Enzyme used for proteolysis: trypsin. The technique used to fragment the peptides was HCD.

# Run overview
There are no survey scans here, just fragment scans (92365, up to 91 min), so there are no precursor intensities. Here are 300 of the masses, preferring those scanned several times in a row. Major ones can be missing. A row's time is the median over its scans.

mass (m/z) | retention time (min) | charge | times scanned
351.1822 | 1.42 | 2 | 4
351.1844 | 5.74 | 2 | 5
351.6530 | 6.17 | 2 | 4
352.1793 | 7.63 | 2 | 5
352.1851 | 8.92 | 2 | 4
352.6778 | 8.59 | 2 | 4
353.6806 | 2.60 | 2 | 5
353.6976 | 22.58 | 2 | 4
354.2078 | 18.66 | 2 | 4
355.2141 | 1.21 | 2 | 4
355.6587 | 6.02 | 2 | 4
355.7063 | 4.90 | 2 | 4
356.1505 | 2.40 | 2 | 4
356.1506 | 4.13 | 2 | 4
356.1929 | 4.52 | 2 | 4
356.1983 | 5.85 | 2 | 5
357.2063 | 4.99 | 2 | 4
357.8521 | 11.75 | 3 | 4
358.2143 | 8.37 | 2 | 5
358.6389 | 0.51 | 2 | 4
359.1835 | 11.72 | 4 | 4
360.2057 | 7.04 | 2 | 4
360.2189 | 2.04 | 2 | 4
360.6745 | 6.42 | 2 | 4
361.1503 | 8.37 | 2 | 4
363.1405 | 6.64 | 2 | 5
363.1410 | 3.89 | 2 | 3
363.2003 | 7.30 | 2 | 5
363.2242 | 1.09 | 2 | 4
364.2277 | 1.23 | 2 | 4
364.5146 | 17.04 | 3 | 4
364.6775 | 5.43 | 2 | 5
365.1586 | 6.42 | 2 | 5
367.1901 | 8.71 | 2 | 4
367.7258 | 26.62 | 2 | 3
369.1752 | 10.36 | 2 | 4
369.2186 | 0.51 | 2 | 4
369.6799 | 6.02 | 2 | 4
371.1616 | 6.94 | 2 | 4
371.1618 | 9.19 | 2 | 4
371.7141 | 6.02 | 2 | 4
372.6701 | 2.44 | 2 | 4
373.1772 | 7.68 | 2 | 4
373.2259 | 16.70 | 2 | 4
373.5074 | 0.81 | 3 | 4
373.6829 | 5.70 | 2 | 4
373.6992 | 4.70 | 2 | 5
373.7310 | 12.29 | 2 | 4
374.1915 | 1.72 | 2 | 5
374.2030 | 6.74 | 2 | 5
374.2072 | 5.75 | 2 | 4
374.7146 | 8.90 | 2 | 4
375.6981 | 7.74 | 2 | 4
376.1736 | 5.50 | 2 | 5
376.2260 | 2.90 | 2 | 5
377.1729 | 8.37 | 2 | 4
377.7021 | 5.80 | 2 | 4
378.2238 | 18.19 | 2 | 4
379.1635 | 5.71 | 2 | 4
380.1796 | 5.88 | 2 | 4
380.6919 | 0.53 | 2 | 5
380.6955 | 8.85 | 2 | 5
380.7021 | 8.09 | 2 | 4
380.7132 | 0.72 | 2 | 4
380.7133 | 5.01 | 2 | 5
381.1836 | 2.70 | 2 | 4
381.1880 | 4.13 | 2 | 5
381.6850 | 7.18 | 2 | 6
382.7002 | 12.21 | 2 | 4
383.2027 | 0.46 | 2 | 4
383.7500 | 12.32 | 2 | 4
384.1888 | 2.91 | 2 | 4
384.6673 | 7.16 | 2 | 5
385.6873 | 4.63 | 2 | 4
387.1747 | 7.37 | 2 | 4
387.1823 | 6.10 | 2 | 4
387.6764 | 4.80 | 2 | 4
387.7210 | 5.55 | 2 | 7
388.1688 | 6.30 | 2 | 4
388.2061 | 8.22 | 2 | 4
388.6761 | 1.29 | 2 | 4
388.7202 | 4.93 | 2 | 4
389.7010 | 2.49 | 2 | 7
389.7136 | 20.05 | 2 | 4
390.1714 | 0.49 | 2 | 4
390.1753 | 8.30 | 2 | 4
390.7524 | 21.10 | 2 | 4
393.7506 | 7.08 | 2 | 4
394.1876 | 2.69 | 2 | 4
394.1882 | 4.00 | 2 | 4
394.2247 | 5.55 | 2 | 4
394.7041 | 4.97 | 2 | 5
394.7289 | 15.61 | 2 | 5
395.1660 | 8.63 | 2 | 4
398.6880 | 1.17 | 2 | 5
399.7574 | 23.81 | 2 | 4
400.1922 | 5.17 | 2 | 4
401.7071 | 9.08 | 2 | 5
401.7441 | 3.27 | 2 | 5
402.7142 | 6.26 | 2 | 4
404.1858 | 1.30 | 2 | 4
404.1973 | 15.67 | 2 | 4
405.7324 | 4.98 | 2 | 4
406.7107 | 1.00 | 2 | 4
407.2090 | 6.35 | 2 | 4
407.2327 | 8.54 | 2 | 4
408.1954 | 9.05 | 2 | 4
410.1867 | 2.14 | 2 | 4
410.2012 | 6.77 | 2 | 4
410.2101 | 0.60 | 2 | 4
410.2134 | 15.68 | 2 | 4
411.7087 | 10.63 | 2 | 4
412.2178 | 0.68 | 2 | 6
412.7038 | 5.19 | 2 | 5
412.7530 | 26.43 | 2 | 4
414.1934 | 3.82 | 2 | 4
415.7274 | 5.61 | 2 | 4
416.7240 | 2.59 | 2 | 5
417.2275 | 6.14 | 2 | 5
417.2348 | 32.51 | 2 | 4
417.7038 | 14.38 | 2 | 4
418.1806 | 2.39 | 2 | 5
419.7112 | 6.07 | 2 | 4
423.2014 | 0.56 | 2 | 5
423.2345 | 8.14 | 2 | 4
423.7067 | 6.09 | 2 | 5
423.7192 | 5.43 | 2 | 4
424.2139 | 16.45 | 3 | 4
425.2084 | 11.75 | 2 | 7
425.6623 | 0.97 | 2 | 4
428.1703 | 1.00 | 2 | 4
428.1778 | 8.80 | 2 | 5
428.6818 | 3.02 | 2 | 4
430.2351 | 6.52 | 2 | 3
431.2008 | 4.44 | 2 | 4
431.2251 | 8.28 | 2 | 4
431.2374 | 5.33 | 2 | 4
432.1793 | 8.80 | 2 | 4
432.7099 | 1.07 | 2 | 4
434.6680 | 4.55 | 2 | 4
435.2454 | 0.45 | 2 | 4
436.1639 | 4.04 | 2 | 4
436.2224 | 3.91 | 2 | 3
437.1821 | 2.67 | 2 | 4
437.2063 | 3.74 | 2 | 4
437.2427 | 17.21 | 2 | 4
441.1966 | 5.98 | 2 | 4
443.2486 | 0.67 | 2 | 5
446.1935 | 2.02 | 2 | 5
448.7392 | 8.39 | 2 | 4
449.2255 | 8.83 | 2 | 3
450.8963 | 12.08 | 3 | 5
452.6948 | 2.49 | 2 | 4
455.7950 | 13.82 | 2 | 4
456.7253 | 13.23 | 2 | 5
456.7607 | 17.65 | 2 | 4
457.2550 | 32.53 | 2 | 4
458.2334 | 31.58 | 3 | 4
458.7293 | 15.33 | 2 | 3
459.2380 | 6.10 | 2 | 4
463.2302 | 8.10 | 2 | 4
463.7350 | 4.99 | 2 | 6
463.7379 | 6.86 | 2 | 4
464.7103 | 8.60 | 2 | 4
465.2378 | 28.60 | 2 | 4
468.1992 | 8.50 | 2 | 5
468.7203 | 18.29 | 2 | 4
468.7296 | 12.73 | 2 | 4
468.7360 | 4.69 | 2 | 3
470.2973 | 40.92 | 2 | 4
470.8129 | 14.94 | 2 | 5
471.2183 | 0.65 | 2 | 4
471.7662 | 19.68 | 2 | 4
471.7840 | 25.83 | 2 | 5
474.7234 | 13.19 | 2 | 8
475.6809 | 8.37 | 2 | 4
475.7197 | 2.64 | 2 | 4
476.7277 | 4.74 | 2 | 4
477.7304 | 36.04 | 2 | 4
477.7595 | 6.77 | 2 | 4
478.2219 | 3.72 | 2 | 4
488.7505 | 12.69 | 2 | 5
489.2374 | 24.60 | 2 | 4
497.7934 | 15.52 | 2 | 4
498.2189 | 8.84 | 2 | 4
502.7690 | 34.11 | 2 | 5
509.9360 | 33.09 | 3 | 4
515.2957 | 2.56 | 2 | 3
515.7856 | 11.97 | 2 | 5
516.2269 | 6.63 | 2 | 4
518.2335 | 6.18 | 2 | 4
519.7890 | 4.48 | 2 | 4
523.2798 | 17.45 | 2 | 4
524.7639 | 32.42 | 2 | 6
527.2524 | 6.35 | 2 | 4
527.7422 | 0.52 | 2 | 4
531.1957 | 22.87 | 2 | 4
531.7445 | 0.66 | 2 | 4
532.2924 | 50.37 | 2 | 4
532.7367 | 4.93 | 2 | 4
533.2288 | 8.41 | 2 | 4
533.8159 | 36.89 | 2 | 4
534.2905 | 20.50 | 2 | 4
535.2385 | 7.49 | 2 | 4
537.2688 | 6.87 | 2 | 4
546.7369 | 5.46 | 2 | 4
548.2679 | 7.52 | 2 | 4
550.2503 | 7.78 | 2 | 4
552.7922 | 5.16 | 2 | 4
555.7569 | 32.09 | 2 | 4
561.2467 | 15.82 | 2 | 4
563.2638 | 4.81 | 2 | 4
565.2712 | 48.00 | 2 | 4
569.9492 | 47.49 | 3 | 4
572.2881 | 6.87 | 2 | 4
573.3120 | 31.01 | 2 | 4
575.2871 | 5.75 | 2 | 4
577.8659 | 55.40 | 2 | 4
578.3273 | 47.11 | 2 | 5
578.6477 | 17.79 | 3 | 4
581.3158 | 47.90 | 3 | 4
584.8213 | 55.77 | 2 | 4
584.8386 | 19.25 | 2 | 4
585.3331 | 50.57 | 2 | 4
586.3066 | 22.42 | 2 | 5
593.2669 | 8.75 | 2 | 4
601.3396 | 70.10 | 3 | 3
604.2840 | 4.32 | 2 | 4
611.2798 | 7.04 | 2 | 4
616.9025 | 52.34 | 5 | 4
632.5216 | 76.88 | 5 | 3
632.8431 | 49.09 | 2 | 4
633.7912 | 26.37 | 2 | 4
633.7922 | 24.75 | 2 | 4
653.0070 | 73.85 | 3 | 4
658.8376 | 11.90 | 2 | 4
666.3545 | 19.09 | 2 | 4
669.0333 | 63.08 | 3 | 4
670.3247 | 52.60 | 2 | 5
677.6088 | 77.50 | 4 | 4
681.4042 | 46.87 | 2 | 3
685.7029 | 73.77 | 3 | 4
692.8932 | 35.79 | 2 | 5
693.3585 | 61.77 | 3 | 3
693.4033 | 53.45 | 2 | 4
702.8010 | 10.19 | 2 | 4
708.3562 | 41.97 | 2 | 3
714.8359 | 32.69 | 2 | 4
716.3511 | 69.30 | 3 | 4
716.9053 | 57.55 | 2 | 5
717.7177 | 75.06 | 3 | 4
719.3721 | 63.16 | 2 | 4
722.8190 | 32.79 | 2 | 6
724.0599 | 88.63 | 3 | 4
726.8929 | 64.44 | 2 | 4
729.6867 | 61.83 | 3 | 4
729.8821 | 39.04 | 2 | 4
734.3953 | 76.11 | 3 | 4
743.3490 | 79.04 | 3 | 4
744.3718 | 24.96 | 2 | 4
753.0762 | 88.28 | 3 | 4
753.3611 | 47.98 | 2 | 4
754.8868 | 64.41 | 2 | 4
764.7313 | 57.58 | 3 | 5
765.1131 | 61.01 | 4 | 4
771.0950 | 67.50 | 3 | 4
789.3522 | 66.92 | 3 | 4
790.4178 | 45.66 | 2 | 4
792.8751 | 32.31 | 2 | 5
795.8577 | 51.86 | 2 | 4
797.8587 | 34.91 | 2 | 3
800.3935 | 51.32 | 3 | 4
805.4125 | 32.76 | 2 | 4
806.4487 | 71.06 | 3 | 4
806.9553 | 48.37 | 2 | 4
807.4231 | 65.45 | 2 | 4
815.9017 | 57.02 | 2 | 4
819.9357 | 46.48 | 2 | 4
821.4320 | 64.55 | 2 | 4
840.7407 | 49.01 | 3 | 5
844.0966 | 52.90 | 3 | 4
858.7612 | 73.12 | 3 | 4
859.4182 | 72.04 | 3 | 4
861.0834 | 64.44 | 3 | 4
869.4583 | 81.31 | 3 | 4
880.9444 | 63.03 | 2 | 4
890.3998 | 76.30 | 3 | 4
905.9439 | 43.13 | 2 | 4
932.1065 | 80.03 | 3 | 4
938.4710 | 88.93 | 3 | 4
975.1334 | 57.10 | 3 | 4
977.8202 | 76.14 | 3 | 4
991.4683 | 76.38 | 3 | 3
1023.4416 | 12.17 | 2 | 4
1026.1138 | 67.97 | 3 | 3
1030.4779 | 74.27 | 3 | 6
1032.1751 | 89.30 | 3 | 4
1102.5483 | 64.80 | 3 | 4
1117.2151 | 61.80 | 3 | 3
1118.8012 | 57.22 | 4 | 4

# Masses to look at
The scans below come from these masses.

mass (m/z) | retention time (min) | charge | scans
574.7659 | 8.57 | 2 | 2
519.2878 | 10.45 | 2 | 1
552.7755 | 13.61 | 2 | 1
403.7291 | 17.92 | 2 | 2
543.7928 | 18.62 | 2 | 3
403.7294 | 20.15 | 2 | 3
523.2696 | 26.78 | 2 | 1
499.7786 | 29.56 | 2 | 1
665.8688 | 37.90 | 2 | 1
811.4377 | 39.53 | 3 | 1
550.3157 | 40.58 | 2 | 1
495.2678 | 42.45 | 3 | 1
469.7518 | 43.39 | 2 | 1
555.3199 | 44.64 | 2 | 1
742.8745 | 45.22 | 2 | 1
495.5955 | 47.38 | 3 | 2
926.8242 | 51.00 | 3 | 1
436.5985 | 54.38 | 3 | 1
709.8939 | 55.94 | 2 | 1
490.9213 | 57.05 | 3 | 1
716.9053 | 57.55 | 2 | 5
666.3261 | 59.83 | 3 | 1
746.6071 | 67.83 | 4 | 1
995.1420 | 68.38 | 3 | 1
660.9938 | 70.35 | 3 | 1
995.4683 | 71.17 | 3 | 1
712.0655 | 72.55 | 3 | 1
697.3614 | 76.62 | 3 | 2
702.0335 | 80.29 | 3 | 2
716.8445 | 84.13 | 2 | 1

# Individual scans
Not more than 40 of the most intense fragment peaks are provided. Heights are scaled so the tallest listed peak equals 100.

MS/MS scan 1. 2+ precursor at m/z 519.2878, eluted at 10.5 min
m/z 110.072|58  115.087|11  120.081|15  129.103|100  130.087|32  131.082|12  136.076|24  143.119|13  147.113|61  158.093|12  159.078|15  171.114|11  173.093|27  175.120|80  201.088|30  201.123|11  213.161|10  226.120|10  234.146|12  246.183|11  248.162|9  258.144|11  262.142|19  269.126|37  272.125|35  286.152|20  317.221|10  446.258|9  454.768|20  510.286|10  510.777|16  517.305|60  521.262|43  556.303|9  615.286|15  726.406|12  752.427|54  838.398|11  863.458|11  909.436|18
Fragment annotation:
175.120  y1 +R
556.303  y4 +MIH
752.427  y6 +PV
454.768  y7^2+ +R
286.152  b2 +ER
726.406  b6
863.458  b7 +H
158.093  y1-NH3
446.258  y7-NH3^2+
269.126  b2-NH3
510.286  p-H2O^2+
510.777  p-NH3^2+
110.072  imm. H
Interpretation: ERPVMIHR [high]

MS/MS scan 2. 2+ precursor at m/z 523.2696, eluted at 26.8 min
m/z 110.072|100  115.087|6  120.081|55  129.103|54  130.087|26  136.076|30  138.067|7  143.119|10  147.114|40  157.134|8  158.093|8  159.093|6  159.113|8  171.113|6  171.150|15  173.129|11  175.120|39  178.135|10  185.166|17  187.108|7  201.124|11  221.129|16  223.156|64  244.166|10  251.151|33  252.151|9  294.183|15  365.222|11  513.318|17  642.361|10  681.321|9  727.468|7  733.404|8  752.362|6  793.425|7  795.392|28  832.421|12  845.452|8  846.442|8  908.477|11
Fragment annotation:
147.114  y1 +K
294.183  y2 +F
365.222  y3 +A
795.392  y7
908.477  y8 +I
251.151  b2 +HI
681.321  b6
752.362  b7 +A
129.103  y1-H2O
130.087  y1-NH3
223.156  a2
159.113  internal SV-CO
173.129  internal IS-CO
187.108  internal SV
201.124  internal IS
110.072  imm. H
120.081  imm. F
Interpretation: HISVEDAFK [high]

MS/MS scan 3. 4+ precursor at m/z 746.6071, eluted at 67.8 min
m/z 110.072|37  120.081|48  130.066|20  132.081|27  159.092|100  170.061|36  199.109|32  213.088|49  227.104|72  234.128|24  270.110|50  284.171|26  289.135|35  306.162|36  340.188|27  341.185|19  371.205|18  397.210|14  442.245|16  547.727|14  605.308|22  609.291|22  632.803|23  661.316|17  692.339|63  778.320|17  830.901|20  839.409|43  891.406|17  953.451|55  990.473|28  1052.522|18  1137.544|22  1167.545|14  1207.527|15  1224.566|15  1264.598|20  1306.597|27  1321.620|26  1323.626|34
Fragment annotation:
284.171  y2 +HK
371.205  y3 +S
442.245  y4 +A
605.308  y5 +Y
692.339  y6 +S
839.409  y7 +F
953.451  y8 +N
1052.522  y9 +V
1167.545  y10 +D
1264.598  y11 +P
632.803  y11^2+
1321.620  y12 +G
661.316  y12^2+
830.901  y15^2+ +PEL
1224.566  b9
1323.626  b10 +V
547.727  b8-NH3^2+
1207.527  b9-NH3
1306.597  b10-NH3
1137.544  b19-H2O^2+
306.162  a2
199.109  internal PE-CO
213.088  internal PD
227.104  internal PE
270.110  internal GPD
340.188  internal PEL
397.210  internal PELG
609.291  internal PELGPD
110.072  imm. H
120.081  imm. F
159.092  imm. W
Interpretation: WFDTNYHFIVPELGPDVNFSYASHK [high]

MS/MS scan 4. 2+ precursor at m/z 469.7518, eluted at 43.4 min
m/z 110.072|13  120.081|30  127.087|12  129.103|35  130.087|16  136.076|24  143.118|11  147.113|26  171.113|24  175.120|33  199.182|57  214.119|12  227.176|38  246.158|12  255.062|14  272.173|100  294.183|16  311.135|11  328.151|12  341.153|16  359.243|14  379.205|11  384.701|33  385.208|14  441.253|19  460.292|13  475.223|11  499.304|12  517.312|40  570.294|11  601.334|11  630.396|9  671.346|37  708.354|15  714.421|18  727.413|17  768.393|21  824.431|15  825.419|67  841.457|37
Fragment annotation:
147.113  y1 +K
294.183  y2 +F
441.253  y3 +F
570.294  y4 +E
671.346  y5 +T
768.393  y6 +P
384.701  y6^2+
825.419  y7 +G
171.113  b2 +IG
129.103  y1-H2O
130.087  y1-NH3
143.118  a2
328.151  internal PTE
475.223  internal PTEF
120.081  imm. F
Interpretation: IGPTEFFK [high]

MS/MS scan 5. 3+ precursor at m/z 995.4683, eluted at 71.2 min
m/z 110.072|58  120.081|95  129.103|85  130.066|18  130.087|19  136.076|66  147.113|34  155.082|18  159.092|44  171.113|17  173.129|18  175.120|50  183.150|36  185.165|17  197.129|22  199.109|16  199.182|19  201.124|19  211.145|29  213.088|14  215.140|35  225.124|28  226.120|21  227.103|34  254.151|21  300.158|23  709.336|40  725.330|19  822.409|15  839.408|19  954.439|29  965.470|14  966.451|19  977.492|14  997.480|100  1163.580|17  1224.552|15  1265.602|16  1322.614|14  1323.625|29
Relative to scan 3, this peptide measures about 0.98 Da heavier. Recurring here: scan 3's b9, b10 and y7. Shifted by that mass: scan 3's y8 to 954.439, y11 to 1265.602, y12 to 1322.614.
Fragment annotation:
147.113  y1 +K
839.408  y7
954.439  y8 +N(deam)
1265.602  y11 +PDV
1322.614  y12 +G
1224.552  b9
1323.625  b10 +V
966.451  b16^2+
129.103  y1-H2O
130.087  y1-NH3
709.336  y13-H2O^2+
155.082  internal GP
171.113  internal LG
197.129  internal VP
199.109  internal PE-CO
213.088  internal PD
227.103  internal PE
300.158  internal ELG
110.072  imm. H
120.081  imm. F
136.076  imm. Y
159.092  imm. W
Interpretation: WFDTNYHFIVPELGPDVN(deam)FSYASHK [fairly high]

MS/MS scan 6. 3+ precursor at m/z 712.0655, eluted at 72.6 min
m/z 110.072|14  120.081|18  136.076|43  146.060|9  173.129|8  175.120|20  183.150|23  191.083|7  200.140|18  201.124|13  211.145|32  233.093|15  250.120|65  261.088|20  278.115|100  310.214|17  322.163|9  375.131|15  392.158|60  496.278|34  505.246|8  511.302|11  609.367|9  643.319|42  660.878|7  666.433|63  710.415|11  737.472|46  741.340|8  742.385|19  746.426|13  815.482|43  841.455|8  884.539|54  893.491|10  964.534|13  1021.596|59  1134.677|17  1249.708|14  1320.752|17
Fragment annotation:
175.120  y1 +R
666.433  y6
737.472  y7 +A
884.539  y8 +F
1021.596  y9 +H
511.302  y9^2+
1134.677  y10 +I
1249.708  y11 +D
1320.752  y12 +A
660.878  y12^2+
710.415  y13^2+ +V
815.482  y15^2+ +PL
278.115  b2 +NY
392.158  b3 +N
505.246  b4 +I
261.088  b2-NH3
375.131  b3-NH3
250.120  a2
183.150  internal IP-CO
211.145  internal IP
310.214  internal PLV
496.278  internal PLVAD
609.367  internal PLVADI
110.072  imm. H
120.081  imm. F
136.076  imm. Y
Interpretation: NYNIPLVADIHFAPPIALR [high]

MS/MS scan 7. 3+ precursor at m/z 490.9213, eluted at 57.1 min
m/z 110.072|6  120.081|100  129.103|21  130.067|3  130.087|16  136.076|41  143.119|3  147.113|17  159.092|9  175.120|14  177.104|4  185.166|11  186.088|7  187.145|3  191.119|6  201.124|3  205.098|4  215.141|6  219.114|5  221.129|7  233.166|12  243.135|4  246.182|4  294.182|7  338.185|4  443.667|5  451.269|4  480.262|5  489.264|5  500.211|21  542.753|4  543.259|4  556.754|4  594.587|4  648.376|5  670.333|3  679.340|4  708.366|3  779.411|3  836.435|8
Fragment annotation:
147.113  y1 +K
246.182  y2 +V
679.340  y12^2+
129.103  y1-H2O
130.087  y1-NH3
670.333  y12-H2O^2+
233.166  a2
120.081  imm. F
Interpretation: LFNAVATEDLIVK and a calcium ion in place of two protons (+37.947 Da), position not fixed by the fragments [very low]; or SVFYESGDNLLVK [very low]
More than one sequence is compatible with the scan.

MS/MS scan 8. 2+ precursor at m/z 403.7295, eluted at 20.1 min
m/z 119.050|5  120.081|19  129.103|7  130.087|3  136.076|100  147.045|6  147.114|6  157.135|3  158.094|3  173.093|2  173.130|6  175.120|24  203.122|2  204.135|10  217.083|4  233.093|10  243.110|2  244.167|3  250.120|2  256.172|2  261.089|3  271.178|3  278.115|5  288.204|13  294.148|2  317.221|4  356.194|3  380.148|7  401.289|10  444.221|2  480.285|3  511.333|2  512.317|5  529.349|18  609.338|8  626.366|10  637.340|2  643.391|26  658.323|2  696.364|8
Fragment annotation:
175.120  y1 +R
288.204  y2 +I
401.289  y3 +I
529.349  y4 +Q
643.391  y6 +GG
278.115  b3 +YGG
158.094  y1-NH3
271.178  y2-NH3
512.317  y4-NH3
626.366  y6-NH3
250.120  a3
243.110  internal GGQ
356.194  internal GGQI
136.076  imm. Y
Interpretation: YGGQIIR [fairly high]

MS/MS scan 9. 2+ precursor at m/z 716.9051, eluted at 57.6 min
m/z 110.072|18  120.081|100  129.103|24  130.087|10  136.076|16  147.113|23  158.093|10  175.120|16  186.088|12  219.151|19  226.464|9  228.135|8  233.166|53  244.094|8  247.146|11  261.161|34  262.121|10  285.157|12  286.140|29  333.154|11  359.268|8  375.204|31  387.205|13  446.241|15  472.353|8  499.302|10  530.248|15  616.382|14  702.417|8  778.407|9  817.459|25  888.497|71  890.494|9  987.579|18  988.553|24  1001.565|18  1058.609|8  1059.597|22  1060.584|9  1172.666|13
Fragment annotation:
147.113  y1 +K
359.268  y3 +IV
472.353  y4 +L
817.459  y7 +TED
888.497  y8 +A
987.579  y9 +V
1058.609  y10 +A
1172.666  y11 +N
261.161  b2 +LF
375.204  b3 +N
446.241  b4 +A
129.103  y1-H2O
130.087  y1-NH3
233.166  a2
158.093  internal NA-CO
186.088  internal NA
262.121  internal FN
285.157  internal NAV
333.154  internal FNA
120.081  imm. F
Interpretation: LFNAVATEDLIVK [high]

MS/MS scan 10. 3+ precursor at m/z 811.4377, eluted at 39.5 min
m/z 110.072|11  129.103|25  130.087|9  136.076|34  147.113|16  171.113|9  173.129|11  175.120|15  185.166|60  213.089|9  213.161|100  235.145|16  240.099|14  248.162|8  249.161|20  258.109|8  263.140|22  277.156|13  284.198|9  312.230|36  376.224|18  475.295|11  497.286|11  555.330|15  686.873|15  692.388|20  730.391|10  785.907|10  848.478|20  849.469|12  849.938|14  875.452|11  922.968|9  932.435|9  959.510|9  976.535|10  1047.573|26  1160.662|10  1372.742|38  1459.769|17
Fragment annotation:
147.113  y1 +K
248.162  y2 +T
555.330  y5 +GHL
692.388  y6 +H
848.478  y8 +GV
976.535  y9 +Q
1047.573  y10 +A
1160.662  y11 +I
1372.742  y13 +PD
686.873  y13^2+
1459.769  y14 +S
730.391  y14^2+
922.968  y17^2+ +EQQ
213.161  b2 +VL
312.230  b3 +V
475.295  b4 +Y
129.103  y1-H2O
130.087  y1-NH3
959.510  y9-NH3
785.907  y15-NH3^2+
849.938  y16-NH3^2+
185.166  a2
213.089  internal PD
235.145  internal VY-CO
240.099  internal EQ-H2O
249.161  internal YI-CO
258.109  internal EQ
263.140  internal VY
277.156  internal YI
376.224  internal LVY
110.072  imm. H
136.076  imm. Y
Interpretation: VLVYIEQQSPDIAQGVHGHLTK [high]

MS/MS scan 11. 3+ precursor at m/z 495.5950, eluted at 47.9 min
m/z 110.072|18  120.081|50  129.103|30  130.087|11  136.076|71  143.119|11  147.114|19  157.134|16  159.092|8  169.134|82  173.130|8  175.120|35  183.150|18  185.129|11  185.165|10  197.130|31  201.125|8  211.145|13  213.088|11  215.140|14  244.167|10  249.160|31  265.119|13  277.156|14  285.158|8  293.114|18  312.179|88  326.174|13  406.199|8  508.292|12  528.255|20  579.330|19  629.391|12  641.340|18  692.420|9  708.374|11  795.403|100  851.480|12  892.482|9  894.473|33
Fragment annotation:
175.120  y1 +R
312.179  y2 +H
528.255  y4 +TN(deam)
641.340  y5 +L
851.480  y7 +PL
277.156  b2 +IY
406.199  b3 +E
249.160  a2
326.174  internal IDP
110.072  imm. H
136.076  imm. Y
Interpretation: IYEIDPLLTN(deam)HR [high]

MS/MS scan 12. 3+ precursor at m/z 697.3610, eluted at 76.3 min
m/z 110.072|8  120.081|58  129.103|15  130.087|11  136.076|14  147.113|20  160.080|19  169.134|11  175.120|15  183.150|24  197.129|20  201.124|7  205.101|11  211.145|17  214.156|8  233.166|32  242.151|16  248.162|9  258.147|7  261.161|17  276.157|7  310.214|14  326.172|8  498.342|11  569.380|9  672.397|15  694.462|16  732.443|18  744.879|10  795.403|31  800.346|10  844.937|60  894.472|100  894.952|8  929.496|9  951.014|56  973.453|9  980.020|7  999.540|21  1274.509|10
Fragment annotation:
147.113  y1 +K
276.157  y2 +E
929.496  y16^2+
980.020  y17^2+ +T
129.103  y1-H2O
130.087  y1-NH3
258.147  y2-H2O
205.101  a2
Interpretation: MTDEVLDTIREDLVALEK [low]

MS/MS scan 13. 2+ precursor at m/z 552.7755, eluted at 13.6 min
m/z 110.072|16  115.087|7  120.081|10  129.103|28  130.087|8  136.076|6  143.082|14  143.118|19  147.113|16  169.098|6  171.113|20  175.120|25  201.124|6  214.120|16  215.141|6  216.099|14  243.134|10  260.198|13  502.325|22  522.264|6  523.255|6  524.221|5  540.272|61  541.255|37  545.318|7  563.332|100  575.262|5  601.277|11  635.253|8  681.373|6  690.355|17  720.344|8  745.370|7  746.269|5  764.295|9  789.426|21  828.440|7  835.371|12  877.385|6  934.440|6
Fragment annotation:
175.120  y1 +R
720.344  y6
835.371  y7 +D
934.440  y8 +V
171.113  b2 +VA
143.118  a2
110.072  imm. H
136.076  imm. Y
Interpretation: VAVDGTSYHR [fairly high]

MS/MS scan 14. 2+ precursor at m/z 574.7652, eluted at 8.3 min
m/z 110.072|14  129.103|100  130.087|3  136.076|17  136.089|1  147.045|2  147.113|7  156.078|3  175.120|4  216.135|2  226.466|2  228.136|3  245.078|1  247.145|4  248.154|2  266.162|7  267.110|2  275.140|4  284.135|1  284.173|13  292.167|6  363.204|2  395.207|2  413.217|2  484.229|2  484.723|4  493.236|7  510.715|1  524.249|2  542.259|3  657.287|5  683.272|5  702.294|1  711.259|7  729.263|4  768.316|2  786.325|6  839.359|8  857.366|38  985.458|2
Fragment annotation:
147.113  y1 +K
284.173  y2 +H
413.217  y3 +E
542.259  y4 +E
657.287  y5 +D
786.325  y6 +E
857.366  y7 +A
985.458  y8 +K
493.236  y8^2+
292.167  b2 +YK
363.204  b3 +A
129.103  y1-H2O
130.087  y1-NH3
266.162  y2-H2O
395.207  y3-H2O
524.249  y4-H2O
768.316  y6-H2O
839.359  y7-H2O
484.229  y8-H2O^2+
484.723  y8-NH3^2+
275.140  b2-NH3
245.078  internal ED
267.110  internal EH
110.072  imm. H
136.076  imm. Y
Interpretation: YKAEDEEHK [high]

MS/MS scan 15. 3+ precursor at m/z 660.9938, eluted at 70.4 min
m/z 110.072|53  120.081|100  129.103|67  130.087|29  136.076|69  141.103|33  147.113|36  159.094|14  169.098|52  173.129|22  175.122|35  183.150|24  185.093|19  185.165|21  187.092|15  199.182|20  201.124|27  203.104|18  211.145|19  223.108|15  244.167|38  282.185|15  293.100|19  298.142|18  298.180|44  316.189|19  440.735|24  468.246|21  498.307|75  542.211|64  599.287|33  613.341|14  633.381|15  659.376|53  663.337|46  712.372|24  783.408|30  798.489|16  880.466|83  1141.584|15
Fragment annotation:
147.113  y1 +K
468.246  y4 +SSF
599.287  y5 +M
712.372  y6 +I
783.408  y7 +A
880.466  y8 +P
440.735  y8^2+
203.104  b2 +TT
316.189  b3 +I
129.103  y1-H2O
130.087  y1-NH3
185.093  b2-H2O
298.180  b3-H2O
282.185  internal LPA
298.142  internal PAE
542.211  internal PAEED
120.081  imm. F
Interpretation: TTILPAEEDMPAIMSSFK [fairly high]

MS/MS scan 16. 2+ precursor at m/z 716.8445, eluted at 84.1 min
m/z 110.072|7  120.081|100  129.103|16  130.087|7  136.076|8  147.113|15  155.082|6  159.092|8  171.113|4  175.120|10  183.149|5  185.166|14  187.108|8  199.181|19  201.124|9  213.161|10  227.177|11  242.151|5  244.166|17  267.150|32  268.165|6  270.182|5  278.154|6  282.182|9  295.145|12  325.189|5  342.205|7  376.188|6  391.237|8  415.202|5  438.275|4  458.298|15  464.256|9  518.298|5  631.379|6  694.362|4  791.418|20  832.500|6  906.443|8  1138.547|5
Fragment annotation:
147.113  y1 +K
244.166  y2 +P
391.237  y3 +F
1138.547  y9
295.145  b2 +FF
129.103  y1-H2O
130.087  y1-NH3
267.150  a2
120.081  imm. F
159.092  imm. W
Interpretation: FFADMWMLFPK [fairly high]

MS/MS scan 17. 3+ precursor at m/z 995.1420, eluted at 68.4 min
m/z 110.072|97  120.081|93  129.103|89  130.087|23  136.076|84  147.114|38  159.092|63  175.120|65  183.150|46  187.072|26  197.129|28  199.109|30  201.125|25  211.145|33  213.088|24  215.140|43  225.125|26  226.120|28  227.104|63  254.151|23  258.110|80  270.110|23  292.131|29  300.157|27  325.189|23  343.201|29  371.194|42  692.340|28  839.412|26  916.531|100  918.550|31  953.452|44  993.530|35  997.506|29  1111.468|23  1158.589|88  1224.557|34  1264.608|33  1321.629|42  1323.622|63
Same neutral mass as scan 3, at another charge. Shared peaks include scan 3's b9, b10, y6, y7, y8, y11 and y12.
Fragment annotation:
147.114  y1 +K
692.340  y6
839.412  y7 +F
953.452  y8 +N
1264.608  y11 +PDV
1321.629  y12 +G
1111.468  b8
1224.557  b9 +I
1323.622  b10 +V
129.103  y1-H2O
130.087  y1-NH3
270.110  internal GPD
300.157  internal ELG
110.072  imm. H
120.081  imm. F
136.076  imm. Y
159.092  imm. W
Interpretation: WFDTNYHFIVPELGPDVNFSYASHK [fairly high]

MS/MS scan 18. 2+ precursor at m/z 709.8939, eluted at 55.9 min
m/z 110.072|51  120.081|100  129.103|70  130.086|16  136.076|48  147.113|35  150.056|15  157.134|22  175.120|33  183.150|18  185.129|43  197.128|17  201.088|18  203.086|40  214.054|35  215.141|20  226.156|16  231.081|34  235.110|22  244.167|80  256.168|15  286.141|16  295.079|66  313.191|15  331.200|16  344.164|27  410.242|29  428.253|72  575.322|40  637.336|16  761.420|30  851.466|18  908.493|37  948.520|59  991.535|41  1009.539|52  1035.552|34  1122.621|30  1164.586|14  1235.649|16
Fragment annotation:
175.120  y1 +R
991.535  y8
428.253  b4
575.322  b5 +F
637.336  y11-NH3^2+
410.242  b4-H2O
256.168  internal VGV
120.081  imm. F
Interpretation: KAEVFDWIVGVR [low]

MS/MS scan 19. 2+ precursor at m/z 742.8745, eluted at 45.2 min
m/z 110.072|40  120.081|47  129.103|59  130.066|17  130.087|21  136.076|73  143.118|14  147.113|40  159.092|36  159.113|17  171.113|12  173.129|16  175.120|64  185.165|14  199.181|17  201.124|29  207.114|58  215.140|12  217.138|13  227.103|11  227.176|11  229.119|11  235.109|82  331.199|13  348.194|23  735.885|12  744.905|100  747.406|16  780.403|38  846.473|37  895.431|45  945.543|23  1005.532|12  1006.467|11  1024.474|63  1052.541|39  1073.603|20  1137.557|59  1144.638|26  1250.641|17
Fragment annotation:
175.120  y1 +R
780.403  y6
895.431  y7 +D
1024.474  y8 +E
1137.557  y9 +L
1250.641  y10 +I
235.109  b2 +AY
348.194  b3 +I
1006.467  y8-H2O
207.114  a2
199.181  internal IL-CO
227.176  internal IL
136.076  imm. Y
Interpretation: AYILEDSYNQLR [high]

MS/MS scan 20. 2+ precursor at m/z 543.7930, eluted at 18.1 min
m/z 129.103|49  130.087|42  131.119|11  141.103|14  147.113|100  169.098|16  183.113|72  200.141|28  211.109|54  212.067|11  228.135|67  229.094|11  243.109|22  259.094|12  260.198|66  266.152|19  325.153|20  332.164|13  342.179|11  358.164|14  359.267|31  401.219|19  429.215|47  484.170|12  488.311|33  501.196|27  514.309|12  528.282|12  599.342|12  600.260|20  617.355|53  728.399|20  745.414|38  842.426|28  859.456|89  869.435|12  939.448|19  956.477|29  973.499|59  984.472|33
Fragment annotation:
147.113  y1 +K
260.198  y2 +L
359.267  y3 +V
488.311  y4 +E
617.355  y5 +Q(deam)
745.414  y6 +Q
859.456  y7 +N
973.499  y8 +N
228.135  b2 +LN
342.179  b3 +N
129.103  y1-H2O
130.087  y1-NH3
599.342  y5-H2O
842.426  y7-NH3
956.477  y8-NH3
211.109  b2-NH3
325.153  b3-NH3
200.141  a2
229.094  internal NN
243.109  internal NQ
259.094  internal Q(deam)E
358.164  internal Q(deam)EV
501.196  internal NQQ(deam)E
Interpretation: LNNQQ(deam)EVLK [high]

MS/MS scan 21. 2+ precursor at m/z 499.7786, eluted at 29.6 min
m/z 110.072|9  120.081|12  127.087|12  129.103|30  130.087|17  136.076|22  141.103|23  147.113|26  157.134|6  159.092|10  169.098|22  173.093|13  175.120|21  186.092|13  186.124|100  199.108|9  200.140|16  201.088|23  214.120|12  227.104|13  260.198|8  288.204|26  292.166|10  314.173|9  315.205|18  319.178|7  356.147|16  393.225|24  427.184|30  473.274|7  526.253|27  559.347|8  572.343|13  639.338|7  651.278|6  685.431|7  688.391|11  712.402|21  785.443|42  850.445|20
Fragment annotation:
147.113  y1 +K
260.198  y2 +I
559.347  y5 +EAV
688.391  y6 +E
785.443  y7 +P
393.225  y7^2+
214.120  b2 +NV
129.103  y1-H2O
130.087  y1-NH3
186.124  a2
356.147  internal PEE
427.184  internal PEEA
526.253  internal PEEAV
639.338  internal PEEAVI
Interpretation: NVPEEAVIK [high]

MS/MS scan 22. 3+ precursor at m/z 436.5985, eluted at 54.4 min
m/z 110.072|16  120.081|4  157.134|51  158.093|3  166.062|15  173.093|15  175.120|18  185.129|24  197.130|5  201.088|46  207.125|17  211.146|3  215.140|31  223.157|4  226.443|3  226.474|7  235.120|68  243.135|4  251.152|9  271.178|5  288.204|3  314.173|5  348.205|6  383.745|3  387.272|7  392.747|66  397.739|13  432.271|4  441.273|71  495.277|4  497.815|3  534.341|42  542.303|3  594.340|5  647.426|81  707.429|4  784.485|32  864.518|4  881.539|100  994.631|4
Fragment annotation:
175.120  y1 +R
288.204  y2 +L
387.272  y3 +V
534.341  y4 +F
647.426  y5 +L
784.485  y6 +H
392.747  y6^2+
881.539  y7 +P
441.273  y7^2+
994.631  y8 +I
497.815  y8^2+
185.129  b2 +LA
314.173  b3 +E
158.093  y1-NH3
271.178  y2-NH3
864.518  y7-NH3
157.134  a2
173.093  internal AE-CO
201.088  internal AE
207.125  internal PH-CO
211.146  internal IP
215.140  internal EI-CO
223.157  internal HL-CO
235.120  internal PH
243.135  internal EI
251.152  internal HL
348.205  internal IPH
594.340  internal PHLFV
707.429  internal PHLFVL
110.072  imm. H
120.081  imm. F
Interpretation: LAEIPHLFVLR [high]

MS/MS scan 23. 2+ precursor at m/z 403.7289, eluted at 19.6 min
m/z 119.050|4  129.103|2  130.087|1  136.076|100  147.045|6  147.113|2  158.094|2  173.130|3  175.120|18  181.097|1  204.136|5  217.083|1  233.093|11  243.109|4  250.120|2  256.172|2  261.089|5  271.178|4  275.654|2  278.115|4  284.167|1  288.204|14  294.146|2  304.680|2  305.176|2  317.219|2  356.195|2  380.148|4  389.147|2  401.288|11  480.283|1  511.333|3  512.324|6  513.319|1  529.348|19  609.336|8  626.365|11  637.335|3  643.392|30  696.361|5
The same precursor as scan 8. Recurring here: that scan's b3, y1, y2, y3, y4 and y6.
Fragment annotation:
175.120  y1 +R
288.204  y2 +I
401.288  y3 +I
529.348  y4 +Q
643.392  y6 +GG
278.115  b3 +YGG
158.094  y1-NH3
271.178  y2-NH3
512.324  y4-NH3
626.365  y6-NH3
389.147  b4-NH3
250.120  a3
243.109  internal GGQ
356.195  internal GGQI
136.076  imm. Y
Interpretation: YGGQIIR [fairly high]

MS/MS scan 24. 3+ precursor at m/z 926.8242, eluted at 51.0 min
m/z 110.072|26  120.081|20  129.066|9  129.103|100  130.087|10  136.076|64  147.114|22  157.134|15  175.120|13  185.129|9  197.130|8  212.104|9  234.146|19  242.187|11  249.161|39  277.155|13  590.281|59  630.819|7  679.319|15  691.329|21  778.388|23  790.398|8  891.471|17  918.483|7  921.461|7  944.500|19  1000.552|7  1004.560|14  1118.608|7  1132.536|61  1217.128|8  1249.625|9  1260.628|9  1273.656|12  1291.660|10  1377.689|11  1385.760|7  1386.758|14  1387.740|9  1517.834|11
Fragment annotation:
147.114  y1 +K
234.146  y2 +S
590.281  y6
691.329  y7 +T
790.398  y8 +V
1132.536  y11 +PNM
1260.628  y12 +K
630.819  y12^2+
1000.552  y19^2+
1118.608  y21^2+ +HV
185.129  b2 +AL
679.319  b6
778.388  b7 +V
891.471  b8 +L
1004.560  b9 +L
1291.660  b12 +EGT
1517.834  b14 +LL
129.103  y1-H2O
130.087  y1-NH3
1273.656  b12-H2O
1387.740  b13-NH3
157.134  a2
212.104  internal PN
242.187  internal LK
110.072  imm. H
Interpretation: ALNDQHVLLEGTLLKPNMVTPGSDSK picked at isotope +1 [high]

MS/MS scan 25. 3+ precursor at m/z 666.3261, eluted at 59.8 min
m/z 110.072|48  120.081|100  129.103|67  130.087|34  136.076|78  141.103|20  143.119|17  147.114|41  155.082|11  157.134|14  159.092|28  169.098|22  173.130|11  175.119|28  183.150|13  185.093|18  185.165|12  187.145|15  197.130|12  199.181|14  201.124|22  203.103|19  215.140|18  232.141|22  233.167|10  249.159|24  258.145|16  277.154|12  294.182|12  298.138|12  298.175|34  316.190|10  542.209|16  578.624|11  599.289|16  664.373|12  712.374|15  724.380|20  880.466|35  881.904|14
Relative to scan 15, this peptide measures about 16.00 Da heavier. The peaks in common include scan 15's b2, b3, y1, y5, y6 and y8.
Fragment annotation:
147.114  y1 +K
294.182  y2 +F
599.289  y5 +MSS
712.374  y6 +I
880.466  y8 +PA
203.103  b2 +TT
316.190  b3 +I
129.103  y1-H2O
130.087  y1-NH3
277.154  y2-NH3
185.093  b2-H2O
298.175  b3-H2O
542.209  internal PAEED
120.081  imm. F
Interpretation: TTILPAEEDM(ox)PAIMSSFK [fairly high]

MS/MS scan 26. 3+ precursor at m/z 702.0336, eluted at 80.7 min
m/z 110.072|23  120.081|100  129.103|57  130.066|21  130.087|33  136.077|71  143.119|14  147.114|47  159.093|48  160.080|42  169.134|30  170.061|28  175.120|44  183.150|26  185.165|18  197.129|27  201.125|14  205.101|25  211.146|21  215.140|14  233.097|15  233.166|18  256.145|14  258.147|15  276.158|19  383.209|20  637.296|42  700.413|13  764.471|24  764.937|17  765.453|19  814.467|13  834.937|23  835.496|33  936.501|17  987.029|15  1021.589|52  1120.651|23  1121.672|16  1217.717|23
Fragment annotation: none
Interpretation: none found

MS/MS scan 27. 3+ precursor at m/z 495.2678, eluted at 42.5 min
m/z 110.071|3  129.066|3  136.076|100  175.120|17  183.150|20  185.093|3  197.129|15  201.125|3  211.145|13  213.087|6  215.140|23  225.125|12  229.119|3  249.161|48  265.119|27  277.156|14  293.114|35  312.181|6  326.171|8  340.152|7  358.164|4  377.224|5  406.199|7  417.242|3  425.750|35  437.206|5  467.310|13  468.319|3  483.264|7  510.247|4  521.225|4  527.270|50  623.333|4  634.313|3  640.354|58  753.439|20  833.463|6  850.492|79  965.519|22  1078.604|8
Compared with scan 11, this peptide measures about 0.98 Da lighter. Recurring here: that scan's b2, b3, y1 and y2. Moved by the same mass: scan 11's y4 to 527.270, y5 to 640.354, y7 to 850.492.
Fragment annotation:
175.120  y1 +R
312.181  y2 +H
527.270  y4 +TN
640.354  y5 +L
753.439  y6 +L
377.224  y6^2+
850.492  y7 +P
425.750  y7^2+
965.519  y8 +D
483.264  y8^2+
1078.604  y9 +I
277.156  b2 +IY
406.199  b3 +E
634.313  b5 +ID
510.247  y4-NH3
623.333  y5-NH3
833.463  y7-NH3
249.161  a2
183.150  internal PL-CO
185.093  internal DP-CO
197.129  internal LT-H2O
201.125  internal ID-CO
211.145  internal PL
213.087  internal DP
215.140  internal LT
229.119  internal ID
265.119  internal YE-CO
293.114  internal YE
326.171  internal IDP
340.152  internal EID-H2O
358.164  internal EID
521.225  internal YEID
110.071  imm. H
136.076  imm. Y
Interpretation: IYEIDPLLTNHR [high]

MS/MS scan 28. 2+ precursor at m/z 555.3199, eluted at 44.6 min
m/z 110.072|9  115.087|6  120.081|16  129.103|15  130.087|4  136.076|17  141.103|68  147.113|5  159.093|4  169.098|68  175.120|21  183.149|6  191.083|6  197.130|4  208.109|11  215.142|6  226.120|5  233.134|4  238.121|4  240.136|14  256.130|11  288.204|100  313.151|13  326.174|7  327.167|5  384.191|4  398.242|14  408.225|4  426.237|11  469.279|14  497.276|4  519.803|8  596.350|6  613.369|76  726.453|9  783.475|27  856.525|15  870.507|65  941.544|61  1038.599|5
Fragment annotation:
175.120  y1 +R
288.204  y2 +L
613.369  y5 +PID
726.453  y6 +L
783.475  y7 +G
870.507  y8 +S
941.544  y9 +A
1038.599  y10 +P
519.803  y10^2+
169.098  b2 +AP
240.136  b3 +A
327.167  b4 +S
384.191  b5 +G
497.276  b6 +L
141.103  a2
469.279  a6
238.121  internal PAS-H2O
256.130  internal PAS
313.151  internal PASG
326.174  internal PID
426.237  internal PASGL
Interpretation: APASGLPIDLR [high]

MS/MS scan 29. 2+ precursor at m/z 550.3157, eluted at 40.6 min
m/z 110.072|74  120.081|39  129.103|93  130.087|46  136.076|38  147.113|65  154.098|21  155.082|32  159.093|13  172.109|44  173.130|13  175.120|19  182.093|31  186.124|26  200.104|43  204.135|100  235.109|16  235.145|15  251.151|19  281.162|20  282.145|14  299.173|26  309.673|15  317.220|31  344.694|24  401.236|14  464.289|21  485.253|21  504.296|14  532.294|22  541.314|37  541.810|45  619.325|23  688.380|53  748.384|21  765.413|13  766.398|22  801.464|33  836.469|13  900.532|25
Fragment annotation:
147.113  y1 +K
204.135  y2 +G
317.220  y3 +L
464.289  y4 +F
688.380  y6 +HS
344.694  y6^2+
801.464  y7 +L
401.236  y7^2+
900.532  y8 +V
200.104  b2 +QA
299.173  b3 +V
129.103  y1-H2O
130.087  y1-NH3
186.124  y2-H2O
182.093  b2-H2O
281.162  b3-H2O
282.145  b3-NH3
532.294  b5-NH3
619.325  b6-NH3
309.673  b6-H2O^2+
765.413  b7-H2O
766.398  b7-NH3
172.109  a2
541.314  p-H2O^2+
541.810  p-NH3^2+
235.109  internal SF
251.151  internal LH
485.253  internal LHSF
110.072  imm. H
120.081  imm. F
Interpretation: QAVLHSFLGK [high]

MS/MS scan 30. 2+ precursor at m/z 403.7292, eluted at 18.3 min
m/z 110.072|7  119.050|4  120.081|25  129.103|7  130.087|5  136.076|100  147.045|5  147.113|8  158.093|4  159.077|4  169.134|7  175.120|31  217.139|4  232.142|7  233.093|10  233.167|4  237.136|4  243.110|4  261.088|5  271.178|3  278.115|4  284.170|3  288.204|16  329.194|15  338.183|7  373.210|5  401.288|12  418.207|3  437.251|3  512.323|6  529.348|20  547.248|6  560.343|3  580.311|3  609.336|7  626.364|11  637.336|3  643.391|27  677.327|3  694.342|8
The same precursor as scan 8, but 2 min earlier. Shared peaks include that scan's b3, y1, y2, y3, y4 and y6.
Fragment annotation:
175.120  y1 +R
288.204  y2 +I
401.288  y3 +I
529.348  y4 +Q
643.391  y6 +GG
278.115  b3 +YGG
158.093  y1-NH3
271.178  y2-NH3
512.323  y4-NH3
626.364  y6-NH3
243.110  internal GGQ
136.076  imm. Y
Interpretation: YGGQIIR [fairly high]

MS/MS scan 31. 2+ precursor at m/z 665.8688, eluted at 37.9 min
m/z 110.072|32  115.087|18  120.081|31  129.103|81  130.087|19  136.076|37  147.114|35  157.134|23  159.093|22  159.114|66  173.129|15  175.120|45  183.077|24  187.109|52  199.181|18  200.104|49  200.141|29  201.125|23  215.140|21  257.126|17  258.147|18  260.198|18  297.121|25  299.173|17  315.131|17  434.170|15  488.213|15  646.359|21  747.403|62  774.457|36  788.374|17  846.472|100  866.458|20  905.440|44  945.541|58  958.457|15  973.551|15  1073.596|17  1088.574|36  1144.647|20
Fragment annotation:
175.120  y1 +R
646.359  y5
747.403  y6 +T
846.472  y7 +V
945.541  y8 +V
1073.596  y9 +Q
1144.647  y10 +A
187.109  b2 +SV
258.147  b3 +A
159.114  a2
299.173  internal VAQ
Interpretation: SVAQVVTTLQER [high]

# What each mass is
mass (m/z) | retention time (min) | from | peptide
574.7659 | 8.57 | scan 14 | YKAEDEEHK
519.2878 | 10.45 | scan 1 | ERPVMIHR
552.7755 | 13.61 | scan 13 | VAVDGTSYHR
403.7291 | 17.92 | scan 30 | YGGQIIR
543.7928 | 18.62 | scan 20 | LNNQQ(deam)EVLK
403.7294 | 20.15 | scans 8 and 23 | YGGQIIR
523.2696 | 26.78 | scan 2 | HISVEDAFK
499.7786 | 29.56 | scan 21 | NVPEEAVIK
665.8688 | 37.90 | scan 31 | SVAQVVTTLQER
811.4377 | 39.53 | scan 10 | VLVYIEQQSPDIAQGVHGHLTK
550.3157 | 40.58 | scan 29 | QAVLHSFLGK
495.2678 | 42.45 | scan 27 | IYEIDPLLTNHR
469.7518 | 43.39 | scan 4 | IGPTEFFK
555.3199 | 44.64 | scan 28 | APASGLPIDLR
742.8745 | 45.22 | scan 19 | AYILEDSYNQLR
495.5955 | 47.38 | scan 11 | IYEIDPLLTN(deam)HR
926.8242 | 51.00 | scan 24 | ALNDQHVLLEGTLLKPNMVTPGSDSK picked at isotope +1
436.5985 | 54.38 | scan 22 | LAEIPHLFVLR
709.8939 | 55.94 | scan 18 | KAEVFDWIVGVR (only a guess)
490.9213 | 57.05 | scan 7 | LFNAVATEDLIVK with a calcium ion in place of two protons (+37.947 Da); the site is not settled (only a guess)
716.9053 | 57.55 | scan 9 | LFNAVATEDLIVK
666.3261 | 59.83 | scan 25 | TTILPAEEDM(ox)PAIMSSFK
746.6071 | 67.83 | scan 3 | WFDTNYHFIVPELGPDVNFSYASHK
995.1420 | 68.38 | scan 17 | WFDTNYHFIVPELGPDVNFSYASHK
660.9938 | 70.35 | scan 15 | TTILPAEEDMPAIMSSFK
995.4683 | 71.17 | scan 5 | WFDTNYHFIVPELGPDVN(deam)FSYASHK
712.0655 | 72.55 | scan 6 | NYNIPLVADIHFAPPIALR
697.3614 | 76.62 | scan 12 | MTDEVLDTIREDLVALEK (uncertain)
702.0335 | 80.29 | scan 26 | unassigned
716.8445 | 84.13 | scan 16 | FFADMWMLFPK